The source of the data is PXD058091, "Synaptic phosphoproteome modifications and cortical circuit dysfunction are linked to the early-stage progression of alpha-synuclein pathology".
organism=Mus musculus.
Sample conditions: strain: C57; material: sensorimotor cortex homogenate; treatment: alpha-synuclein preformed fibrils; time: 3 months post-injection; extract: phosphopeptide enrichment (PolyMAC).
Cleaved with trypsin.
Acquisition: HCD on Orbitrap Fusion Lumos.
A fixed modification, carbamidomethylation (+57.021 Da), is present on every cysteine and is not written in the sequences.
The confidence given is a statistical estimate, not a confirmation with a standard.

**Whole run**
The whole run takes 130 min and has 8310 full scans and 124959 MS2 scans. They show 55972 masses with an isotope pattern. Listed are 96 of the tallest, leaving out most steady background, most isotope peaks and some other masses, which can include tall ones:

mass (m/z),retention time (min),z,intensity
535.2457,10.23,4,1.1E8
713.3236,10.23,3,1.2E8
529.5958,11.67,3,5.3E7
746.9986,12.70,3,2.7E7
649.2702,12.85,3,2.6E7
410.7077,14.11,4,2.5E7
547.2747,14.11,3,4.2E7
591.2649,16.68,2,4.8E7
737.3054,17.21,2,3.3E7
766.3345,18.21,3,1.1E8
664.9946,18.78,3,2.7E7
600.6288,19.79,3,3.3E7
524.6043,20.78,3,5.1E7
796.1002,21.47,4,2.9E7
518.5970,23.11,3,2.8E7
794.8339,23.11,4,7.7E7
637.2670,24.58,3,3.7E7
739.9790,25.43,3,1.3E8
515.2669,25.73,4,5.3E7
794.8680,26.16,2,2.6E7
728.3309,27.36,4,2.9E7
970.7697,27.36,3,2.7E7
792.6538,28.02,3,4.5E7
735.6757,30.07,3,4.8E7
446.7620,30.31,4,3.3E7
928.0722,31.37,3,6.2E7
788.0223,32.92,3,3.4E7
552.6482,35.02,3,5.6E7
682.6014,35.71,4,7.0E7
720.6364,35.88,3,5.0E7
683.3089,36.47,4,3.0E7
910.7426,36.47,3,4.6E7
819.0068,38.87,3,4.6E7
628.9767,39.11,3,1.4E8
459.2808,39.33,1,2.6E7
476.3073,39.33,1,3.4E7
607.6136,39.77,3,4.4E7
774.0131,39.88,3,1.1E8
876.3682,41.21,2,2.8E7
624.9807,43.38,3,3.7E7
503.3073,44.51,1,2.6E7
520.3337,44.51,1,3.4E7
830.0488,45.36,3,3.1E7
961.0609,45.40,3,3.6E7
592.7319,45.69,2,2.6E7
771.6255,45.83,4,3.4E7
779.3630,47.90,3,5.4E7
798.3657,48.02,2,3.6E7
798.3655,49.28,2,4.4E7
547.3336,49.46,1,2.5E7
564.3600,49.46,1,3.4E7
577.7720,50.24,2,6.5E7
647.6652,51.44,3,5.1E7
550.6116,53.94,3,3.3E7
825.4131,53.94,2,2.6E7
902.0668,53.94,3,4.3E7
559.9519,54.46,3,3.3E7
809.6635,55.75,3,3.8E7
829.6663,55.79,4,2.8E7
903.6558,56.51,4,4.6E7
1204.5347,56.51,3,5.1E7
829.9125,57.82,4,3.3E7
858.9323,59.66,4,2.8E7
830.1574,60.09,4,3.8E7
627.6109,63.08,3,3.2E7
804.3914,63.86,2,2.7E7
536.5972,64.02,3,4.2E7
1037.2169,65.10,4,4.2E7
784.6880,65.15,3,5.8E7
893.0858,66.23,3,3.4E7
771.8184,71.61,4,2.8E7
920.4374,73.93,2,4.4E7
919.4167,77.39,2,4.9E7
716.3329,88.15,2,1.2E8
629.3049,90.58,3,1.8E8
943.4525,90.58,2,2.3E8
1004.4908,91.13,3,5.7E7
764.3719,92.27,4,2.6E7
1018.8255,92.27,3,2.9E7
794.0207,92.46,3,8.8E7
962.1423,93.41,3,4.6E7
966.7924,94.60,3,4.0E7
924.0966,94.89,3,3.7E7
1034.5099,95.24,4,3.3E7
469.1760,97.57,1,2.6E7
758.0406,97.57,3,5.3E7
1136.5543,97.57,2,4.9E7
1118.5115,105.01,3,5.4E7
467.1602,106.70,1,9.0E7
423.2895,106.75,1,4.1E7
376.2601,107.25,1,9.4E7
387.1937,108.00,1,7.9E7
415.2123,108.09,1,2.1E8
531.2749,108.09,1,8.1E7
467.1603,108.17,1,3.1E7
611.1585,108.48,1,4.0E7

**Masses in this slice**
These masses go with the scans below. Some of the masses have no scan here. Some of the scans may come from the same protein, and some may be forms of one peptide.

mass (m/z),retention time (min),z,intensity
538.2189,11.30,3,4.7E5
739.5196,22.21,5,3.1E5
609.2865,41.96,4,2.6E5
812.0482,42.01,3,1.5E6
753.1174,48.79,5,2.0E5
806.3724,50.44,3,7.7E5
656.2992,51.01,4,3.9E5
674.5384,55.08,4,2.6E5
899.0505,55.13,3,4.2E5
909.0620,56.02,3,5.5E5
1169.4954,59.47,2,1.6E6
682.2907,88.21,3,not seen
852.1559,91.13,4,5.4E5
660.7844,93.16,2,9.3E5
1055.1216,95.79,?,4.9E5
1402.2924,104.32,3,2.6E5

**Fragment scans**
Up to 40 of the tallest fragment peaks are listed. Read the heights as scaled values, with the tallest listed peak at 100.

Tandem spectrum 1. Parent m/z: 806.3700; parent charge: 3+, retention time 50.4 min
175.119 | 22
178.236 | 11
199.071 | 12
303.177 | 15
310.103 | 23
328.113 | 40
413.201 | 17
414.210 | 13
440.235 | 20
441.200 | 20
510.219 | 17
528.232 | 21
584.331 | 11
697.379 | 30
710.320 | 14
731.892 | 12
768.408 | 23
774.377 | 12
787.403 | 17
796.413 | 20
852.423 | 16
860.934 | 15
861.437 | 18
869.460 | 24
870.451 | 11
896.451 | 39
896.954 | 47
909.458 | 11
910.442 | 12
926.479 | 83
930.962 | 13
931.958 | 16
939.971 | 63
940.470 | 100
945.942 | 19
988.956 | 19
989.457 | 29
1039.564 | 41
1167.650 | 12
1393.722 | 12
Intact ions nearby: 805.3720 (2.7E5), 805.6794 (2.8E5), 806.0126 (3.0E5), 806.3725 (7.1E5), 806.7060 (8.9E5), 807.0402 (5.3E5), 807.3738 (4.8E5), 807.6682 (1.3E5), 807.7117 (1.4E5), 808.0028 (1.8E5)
Candidate: (-17.03)-QSELSAEES(+79.97)PEKLGTSQLHQR, 99%
Peak assignments: 940.470 [y17-H3PO4++ iso1] | 926.479 [y8] | 939.971 [y17-H3PO4++] | 896.954 [y16-H3PO4++ iso1] | 1039.564 [y9] | 328.113 [b3] | 896.451 [y16-H3PO4++] | 697.379 [y12++] | 989.457 [y17++ iso1] | 869.460 [y7] | 310.103 [b3-H2O] | 768.408 [y6] | 175.119 [y1] | 528.232 [b5] | 440.235 [y3] | 796.413 [y14-H3PO4++] | 441.200 [b4] | 988.956 [y17++] | 861.437 [y15-H3PO4++ iso1] | 413.201 [a4] | 510.219 [b5-H2O] | 852.423 [y7-NH3] | 303.177 [y2] | 860.934 [y15-H3PO4++] | 199.071 [b2] | 731.892 [y13-H3PO4++] | 1167.650 [y10] | 584.331 [y10++] | 909.458 [y8-NH3]

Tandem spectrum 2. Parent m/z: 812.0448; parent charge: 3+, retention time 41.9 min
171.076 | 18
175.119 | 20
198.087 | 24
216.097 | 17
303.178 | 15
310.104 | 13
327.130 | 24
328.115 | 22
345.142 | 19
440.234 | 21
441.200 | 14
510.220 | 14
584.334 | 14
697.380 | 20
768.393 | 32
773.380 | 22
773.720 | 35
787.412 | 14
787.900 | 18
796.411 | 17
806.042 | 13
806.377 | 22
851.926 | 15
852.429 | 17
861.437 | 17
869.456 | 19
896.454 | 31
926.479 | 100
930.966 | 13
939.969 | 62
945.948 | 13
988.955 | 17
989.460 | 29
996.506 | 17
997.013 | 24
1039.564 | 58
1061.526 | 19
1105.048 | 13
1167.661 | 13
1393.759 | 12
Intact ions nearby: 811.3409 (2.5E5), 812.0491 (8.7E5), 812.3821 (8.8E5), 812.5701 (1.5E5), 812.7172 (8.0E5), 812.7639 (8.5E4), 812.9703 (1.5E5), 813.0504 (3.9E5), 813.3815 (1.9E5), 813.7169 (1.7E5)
Compared with scan 1, this peptide measures about 17.02 Da heavier. The peaks in common include that scan's y3, y7, y8, y9, y10, y10++, y12++ and y17++. Shifted by that mass: that scan's b2 to 216.097, b3 to 345.142.
Candidate: QSELSAEES(+79.97)PEKLGTSQLHQR, 99%
Peak assignments: 926.479 [y8] | 939.969 [y17-H3PO4++] | 1039.564 [y9] | 896.454 [y16-H3PO4++] | 989.460 [y17++ iso1] | 997.013 [y18-H3PO4++ iso1] | 327.130 [b3-H2O] | 198.087 [b2-H2O] | 806.377 [precursor-NH3+++] | 328.115 [b3-NH3] | 440.234 [y3] | 697.380 [y12++] | 175.119 [y1] | 345.142 [b3] | 869.456 [y7] | 216.097 [b2] | 852.429 [y7-NH3] | 796.411 [y14-H3PO4++] | 996.506 [y18-H3PO4++] | 988.955 [y17++] | 303.178 [y2] | 584.334 [y10++] | 441.200 [b4-NH3] | 806.042 [precursor-H2O+++] | 1167.661 [y10] | 1393.759 [y12]

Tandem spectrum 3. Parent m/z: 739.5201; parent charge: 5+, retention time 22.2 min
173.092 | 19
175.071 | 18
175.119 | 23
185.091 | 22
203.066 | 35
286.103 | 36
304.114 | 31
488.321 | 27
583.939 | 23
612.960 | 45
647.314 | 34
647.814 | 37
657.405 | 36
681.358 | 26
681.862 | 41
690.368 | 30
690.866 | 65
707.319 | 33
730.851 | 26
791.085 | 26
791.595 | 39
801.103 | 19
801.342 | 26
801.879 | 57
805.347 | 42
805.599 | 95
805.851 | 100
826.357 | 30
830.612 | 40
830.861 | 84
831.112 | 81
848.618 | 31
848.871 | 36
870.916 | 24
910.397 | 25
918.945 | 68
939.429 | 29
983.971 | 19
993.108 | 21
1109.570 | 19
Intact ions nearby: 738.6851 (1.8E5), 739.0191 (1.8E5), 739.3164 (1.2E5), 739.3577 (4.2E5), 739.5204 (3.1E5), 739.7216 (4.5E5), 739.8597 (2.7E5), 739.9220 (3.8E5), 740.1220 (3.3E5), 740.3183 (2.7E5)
Candidate: SDTATGGECTGHDSHSQEPHGCSNQRPAEDLTVR, 60%
Peak assignments: 918.945 [y16++] | 801.879 [y14++] | 612.960 [y16+++] | 286.103 [b3-H2O] | 203.066 [b2] | 304.114 [b3] | 488.321 [y4] | 175.119 [y1] | 175.071 [a2]

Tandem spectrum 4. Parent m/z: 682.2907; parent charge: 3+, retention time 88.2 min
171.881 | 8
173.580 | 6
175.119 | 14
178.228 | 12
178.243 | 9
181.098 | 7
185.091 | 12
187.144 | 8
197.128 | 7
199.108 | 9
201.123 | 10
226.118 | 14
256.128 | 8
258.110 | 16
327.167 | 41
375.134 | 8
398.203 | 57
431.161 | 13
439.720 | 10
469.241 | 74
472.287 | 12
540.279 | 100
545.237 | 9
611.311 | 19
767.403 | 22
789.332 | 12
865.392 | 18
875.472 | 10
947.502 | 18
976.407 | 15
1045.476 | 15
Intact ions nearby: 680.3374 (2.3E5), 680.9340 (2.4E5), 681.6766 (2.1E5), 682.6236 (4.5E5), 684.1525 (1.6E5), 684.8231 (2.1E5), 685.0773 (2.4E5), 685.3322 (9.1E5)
Candidate: (+42.01)-MQEMNLLPT(+79.97)PES(+79.97)PVTR, 90%
Peak assignments: 767.403 [y7-H3PO4] | 865.392 [y7] | 1045.476 [y9-H3PO4] | 175.119 [y1] | 431.161 [b3] | 472.287 [y4] | 789.332 [b6]

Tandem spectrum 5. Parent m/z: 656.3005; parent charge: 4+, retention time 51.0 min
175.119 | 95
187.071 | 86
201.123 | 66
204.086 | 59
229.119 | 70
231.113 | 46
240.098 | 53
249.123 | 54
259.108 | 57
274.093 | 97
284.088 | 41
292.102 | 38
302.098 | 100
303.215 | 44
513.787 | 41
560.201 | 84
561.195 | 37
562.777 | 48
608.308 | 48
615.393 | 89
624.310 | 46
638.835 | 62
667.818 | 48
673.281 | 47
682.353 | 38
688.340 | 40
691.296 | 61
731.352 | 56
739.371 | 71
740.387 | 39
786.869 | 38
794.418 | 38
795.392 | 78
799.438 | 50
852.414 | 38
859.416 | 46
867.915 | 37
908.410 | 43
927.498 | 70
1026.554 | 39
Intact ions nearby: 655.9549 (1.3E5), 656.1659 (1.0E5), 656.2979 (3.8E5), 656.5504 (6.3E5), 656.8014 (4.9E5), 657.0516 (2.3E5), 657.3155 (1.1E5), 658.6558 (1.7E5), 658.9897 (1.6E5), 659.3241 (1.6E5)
Candidate: EFGEDLVEQNSSYVQDS(+79.97)PSKKR, 98%
Peak assignments: 302.098 [internal GED] | 175.119 [y1] | 615.393 [y5] | 187.071 [internal GE] | 560.201 [b5-H2O] | 739.371 [y13-H3PO4++] | 927.498 [y8-H3PO4] | 229.119 [internal DL] | 201.123 [internal DL-CO] | 638.835 [y11-H3PO4++] | 691.296 [b6] | 259.108 [b2-H2O] | 731.352 [y12++] | 249.123 [a2] | 799.438 [y7-H3PO4] | 562.777 [y9++] | 673.281 [b6-H2O] | 303.215 [y2] | 908.410 [y15-NH3++] | 284.088 [internal GED-H2O] | 513.787 [y9-H3PO4++] | 1026.554 [y9-H3PO4] | 682.353 [y12-H3PO4++] | 867.915 [y15-H3PO4++]

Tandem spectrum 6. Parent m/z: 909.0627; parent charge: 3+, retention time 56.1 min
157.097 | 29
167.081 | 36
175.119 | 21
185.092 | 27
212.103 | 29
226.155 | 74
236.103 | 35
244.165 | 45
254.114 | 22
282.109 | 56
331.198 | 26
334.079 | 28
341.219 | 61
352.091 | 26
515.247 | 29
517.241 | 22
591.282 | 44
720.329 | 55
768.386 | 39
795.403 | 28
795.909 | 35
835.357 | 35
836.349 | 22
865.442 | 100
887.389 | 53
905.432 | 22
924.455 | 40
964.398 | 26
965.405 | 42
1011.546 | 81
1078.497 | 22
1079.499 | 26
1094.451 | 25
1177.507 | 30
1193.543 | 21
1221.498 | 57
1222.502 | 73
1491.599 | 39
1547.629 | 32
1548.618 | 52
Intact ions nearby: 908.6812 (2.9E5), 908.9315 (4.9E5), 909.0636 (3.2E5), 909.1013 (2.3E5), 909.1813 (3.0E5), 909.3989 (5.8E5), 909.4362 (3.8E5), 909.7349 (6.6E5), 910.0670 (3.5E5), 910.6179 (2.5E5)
Candidate: MQKEFGEDLVEQNSSYVQDS(+79.97)PSK, 85%
Peak assignments: 1548.618 [y13] | 965.405 [b8] | 515.247 [y5-H3PO4] | 157.097 [y3-H2O++] | 1079.499 [y10-H3PO4] | 331.198 [y3] | 905.432 [y8-H3PO4] | 517.241 [b4] | 1078.497 [b9] | 1193.543 [y11-H3PO4]

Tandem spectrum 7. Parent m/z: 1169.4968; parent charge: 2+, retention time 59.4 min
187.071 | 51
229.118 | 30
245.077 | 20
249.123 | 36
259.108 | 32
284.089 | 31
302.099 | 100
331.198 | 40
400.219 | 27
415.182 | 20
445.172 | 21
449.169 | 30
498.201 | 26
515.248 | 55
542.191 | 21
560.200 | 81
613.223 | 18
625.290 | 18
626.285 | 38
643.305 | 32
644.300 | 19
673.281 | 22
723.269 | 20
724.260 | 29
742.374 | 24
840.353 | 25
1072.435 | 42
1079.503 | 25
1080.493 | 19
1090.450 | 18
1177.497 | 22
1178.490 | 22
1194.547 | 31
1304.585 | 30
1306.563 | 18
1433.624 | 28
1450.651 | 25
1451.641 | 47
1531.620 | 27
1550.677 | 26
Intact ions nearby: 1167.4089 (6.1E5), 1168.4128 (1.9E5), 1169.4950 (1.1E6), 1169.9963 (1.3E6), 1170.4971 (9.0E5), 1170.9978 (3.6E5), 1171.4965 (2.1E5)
Candidate: EFGEDLVEQNSSYVQDS(+79.97)PSK, 90%
Peak assignments: 302.099 [internal GED] | 560.200 [b5-H2O] | 515.248 [y5-H3PO4] | 187.071 [internal GE] | 1072.435 [y9-H2O] | 331.198 [y3] | 249.123 [a2] | 259.108 [b2-H2O] | 643.305 [y6-H3PO4] | 284.089 [internal GED-H2O] | 449.169 [internal FGED] | 229.118 [internal DL] | 724.260 [y6-NH3] | 1531.620 [y13-NH3] | 400.219 [y4-H3PO4] | 498.201 [y4] | 1450.651 [y13-H3PO4] | 1079.503 [y10-H3PO4] | 840.353 [y7] | 742.374 [y7-H3PO4] | 1177.497 [y10] | 1178.490 [y10 iso1] | 673.281 [b6-H2O] | 445.172 [b4-H2O] | 245.077 [internal ED] | 723.269 [y6-H2O] | 415.182 [internal GEDL] | 613.223 [y5] | 1090.450 [y9]

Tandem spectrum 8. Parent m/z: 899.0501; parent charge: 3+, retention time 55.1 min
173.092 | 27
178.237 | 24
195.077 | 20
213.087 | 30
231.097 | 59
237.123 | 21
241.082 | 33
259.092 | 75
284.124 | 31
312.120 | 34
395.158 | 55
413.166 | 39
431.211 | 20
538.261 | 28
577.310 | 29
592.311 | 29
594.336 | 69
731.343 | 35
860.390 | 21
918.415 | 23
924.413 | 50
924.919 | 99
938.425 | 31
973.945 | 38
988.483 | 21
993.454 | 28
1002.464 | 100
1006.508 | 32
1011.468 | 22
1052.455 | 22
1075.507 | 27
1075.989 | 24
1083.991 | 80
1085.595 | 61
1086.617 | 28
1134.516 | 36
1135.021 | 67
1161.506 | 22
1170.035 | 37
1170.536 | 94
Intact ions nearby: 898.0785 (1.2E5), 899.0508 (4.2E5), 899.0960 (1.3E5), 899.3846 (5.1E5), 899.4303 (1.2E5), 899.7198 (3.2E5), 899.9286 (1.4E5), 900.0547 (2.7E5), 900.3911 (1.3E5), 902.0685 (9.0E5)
Candidate: EEATYGVWAERDS(+79.97)DEERPSFGGK, 85%
Peak assignments: 1002.464 [y18-H3PO4++] | 924.919 [y16-H3PO4++ iso1] | 1170.536 [y21-H3PO4++ iso1] | 1083.991 [y19-H3PO4++] | 259.092 [b2] | 1135.021 [y20-H3PO4++ iso1] | 231.097 [a2] | 924.413 [y16-H3PO4++] | 413.166 [b4-H2O] | 973.945 [y17-H3PO4++] | 1170.035 [y21-H3PO4++] | 1134.516 [y20-H3PO4++] | 731.343 [y13-H3PO4++] | 312.120 [b3-H2O] | 241.082 [b2-H2O] | 1006.508 [y9] | 592.311 [y6] | 173.092 [internal AT] | 918.415 [b8-H2O] | 988.483 [y9-H2O]

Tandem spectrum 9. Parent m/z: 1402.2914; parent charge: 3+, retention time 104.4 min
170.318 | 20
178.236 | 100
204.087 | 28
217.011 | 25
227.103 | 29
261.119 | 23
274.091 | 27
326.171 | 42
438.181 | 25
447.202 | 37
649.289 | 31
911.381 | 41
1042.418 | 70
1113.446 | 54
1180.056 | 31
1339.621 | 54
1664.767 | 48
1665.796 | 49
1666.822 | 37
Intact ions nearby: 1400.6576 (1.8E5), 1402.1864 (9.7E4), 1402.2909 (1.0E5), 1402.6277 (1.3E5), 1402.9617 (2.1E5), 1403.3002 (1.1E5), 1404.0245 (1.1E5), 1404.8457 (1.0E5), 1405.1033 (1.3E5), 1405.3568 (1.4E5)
Candidate: LADFGSASMASPANSFVGTPY(+79.97)WMAPEVILAMDEGQYDGK isolated at M+1, 25% / LADFGSASMAS(+79.97)PANSFVGTPYWMAPEVILAMDEGQYDGK isolated at M+1, 15% / LADFGSASMASPANSFVGT(+79.97)PYWMAPEVILAMDEGQYDGK isolated at M+1, 10%
Peak assignments (best match): 1042.418 [y9] | 1339.621 [y12] | 1113.446 [y10] | 1664.767 [y15] | 326.171 [internal PEV] | 911.381 [y8] | 649.289 [y6-H2O]

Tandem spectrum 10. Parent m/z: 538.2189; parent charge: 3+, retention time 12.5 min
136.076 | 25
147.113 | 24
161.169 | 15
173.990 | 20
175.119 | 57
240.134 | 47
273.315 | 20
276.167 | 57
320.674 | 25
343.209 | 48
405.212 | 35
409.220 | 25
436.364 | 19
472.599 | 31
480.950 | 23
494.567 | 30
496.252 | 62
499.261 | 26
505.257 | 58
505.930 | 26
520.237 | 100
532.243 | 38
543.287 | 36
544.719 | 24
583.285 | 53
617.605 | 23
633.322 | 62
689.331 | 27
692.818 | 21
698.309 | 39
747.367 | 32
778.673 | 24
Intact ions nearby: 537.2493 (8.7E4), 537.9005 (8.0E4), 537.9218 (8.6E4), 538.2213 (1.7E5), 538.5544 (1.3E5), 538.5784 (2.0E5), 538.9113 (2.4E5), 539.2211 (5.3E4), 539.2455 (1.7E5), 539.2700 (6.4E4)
Candidate: IGHHS(+79.97)TSDDSSAYR, 45% / IGHHSTS(+79.97)DDSSAYR, 20% / IGHHST(+79.97)SDDSSAYR, 20%
Peak assignments (best match): 496.252 [y4] | 175.119 [y1] | 583.285 [y5] | 698.309 [y6] | 136.076 [imm Y] | 409.220 [y3]

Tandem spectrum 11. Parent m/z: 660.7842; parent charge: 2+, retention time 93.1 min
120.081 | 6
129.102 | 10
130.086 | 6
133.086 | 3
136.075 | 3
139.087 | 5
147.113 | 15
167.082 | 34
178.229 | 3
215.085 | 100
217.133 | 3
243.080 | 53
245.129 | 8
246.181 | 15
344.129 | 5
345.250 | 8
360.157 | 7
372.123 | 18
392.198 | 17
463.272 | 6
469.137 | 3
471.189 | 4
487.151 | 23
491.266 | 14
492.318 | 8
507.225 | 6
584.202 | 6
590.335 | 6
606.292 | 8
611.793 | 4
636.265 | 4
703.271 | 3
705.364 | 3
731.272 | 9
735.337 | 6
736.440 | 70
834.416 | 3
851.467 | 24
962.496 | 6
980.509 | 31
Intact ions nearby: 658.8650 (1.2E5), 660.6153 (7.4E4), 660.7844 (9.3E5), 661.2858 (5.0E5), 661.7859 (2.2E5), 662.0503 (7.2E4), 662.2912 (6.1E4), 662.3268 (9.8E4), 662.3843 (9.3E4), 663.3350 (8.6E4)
Candidate: (+42.01)-S(+79.97)MEDPFFVVK, 99%
Peak assignments: 736.440 [y6] | 243.080 [b2-H3PO4] | 980.509 [y8] | 851.467 [y7] | 487.151 [b4-H3PO4] | 372.123 [b3-H3PO4] | 392.198 [internal PFF] | 246.181 [y2] | 147.113 [y1] | 491.266 [internal PFFV] | 129.102 [y1-H2O] | 731.272 [b6-H3PO4] | 345.250 [y3] | 492.318 [y4] | 245.129 [internal PF] | 360.157 [internal DPF] | 507.225 [internal DPFF] | 130.086 [y1-NH3] | 590.335 [internal PFFVV] | 120.081 [imm F] | 962.496 [y8-H2O] | 584.202 [b5-H3PO4] | 611.793 [precursor-H3PO4++] | 217.133 [internal PF-CO]

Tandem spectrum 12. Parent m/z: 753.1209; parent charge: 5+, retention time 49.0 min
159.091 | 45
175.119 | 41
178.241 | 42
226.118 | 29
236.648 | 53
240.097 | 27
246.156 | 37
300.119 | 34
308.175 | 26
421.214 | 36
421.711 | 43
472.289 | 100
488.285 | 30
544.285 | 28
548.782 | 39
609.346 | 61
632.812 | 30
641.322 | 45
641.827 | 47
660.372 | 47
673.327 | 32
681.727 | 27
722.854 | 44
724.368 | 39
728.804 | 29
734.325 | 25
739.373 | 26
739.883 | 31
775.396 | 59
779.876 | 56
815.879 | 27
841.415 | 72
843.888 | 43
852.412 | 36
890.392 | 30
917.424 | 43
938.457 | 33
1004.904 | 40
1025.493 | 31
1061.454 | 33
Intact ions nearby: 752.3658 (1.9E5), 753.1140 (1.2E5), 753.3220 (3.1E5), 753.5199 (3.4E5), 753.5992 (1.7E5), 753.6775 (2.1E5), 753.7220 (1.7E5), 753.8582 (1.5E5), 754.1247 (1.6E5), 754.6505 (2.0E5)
Candidate: IGHHS(+79.97)TS(+79.97)DDSSAYRSVDEVNYWDKQDHPISR, 5% / IGHHSTS(+79.97)DDS(+79.97)SAYRSVDEVNYWDKQDHPISR, 5% / IGHHSTS(+79.97)DDSSAYRS(+79.97)VDEVNYWDKQDHPISR, 5% / IGHHSTSDDS(+79.97)SAYRS(+79.97)VDEVNYWDKQDHPISR, 5%
Peak assignments (best match): 472.289 [y4] | 609.346 [y5] | 779.876 [y12++] | 236.648 [y4++] | 641.827 [y10++ iso1] | 159.091 [imm W] | 641.322 [y10++] | 722.854 [y11++] | 175.119 [y1] | 724.368 [y6] | 632.812 [y10-NH3++] | 308.175 [b3]

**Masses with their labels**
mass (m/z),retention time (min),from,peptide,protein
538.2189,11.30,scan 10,IGHHS(+79.97)TSDDSSAYR (site uncertain),Bckdha
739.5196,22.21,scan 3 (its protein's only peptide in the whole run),SDTATGGECTGHDSHSQEPHGCSNQRPAEDLTVR (uncertain),"Ubxn4, if the peptide is right (rests on one peptide)"
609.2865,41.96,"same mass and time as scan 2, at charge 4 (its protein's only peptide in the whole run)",QSELSAEES(+79.97)PEKLGTSQLHQR,Ccdc93 (rests on one peptide)
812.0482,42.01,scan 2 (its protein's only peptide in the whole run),QSELSAEES(+79.97)PEKLGTSQLHQR,Ccdc93 (rests on one peptide)
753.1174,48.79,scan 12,IGHHS(+79.97)TS(+79.97)DDSSAYRSVDEVNYWDKQDHPISR (only a guess),"Bckdha, if the peptide is right"
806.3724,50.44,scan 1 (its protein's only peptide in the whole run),(-17.03)-QSELSAEES(+79.97)PEKLGTSQLHQR,Ccdc93 (rests on one peptide)
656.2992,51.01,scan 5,EFGEDLVEQNSSYVQDS(+79.97)PSKKR,Rnmt
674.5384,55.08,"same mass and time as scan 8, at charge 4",EEATYGVWAERDS(+79.97)DEERPSFGGK,Tfip11
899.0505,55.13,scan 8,EEATYGVWAERDS(+79.97)DEERPSFGGK,Tfip11
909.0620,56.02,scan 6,MQKEFGEDLVEQNSSYVQDS(+79.97)PSK,Rnmt
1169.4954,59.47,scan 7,EFGEDLVEQNSSYVQDS(+79.97)PSK,Rnmt
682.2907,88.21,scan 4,(+42.01)-MQEMNLLPT(+79.97)PES(+79.97)PVTR,Psmc3
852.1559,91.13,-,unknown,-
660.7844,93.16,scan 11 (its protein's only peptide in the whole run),(+42.01)-S(+79.97)MEDPFFVVK,Stx6 (rests on one peptide)
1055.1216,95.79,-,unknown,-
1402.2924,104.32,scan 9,LADFGSASMASPANSFVGTPY(+79.97)WMAPEVILAMDEGQYDGK isolated at M+1 (only a guess),"Taok1 (or a close relative), if the peptide is right"

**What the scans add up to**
- Scans 5, 6 and 7: 3 peptides of mRNA cap guanine-N(7) methyltransferase (Rnmt, Q9D0L8). These scans cover residues 45-69 of its 465 residues.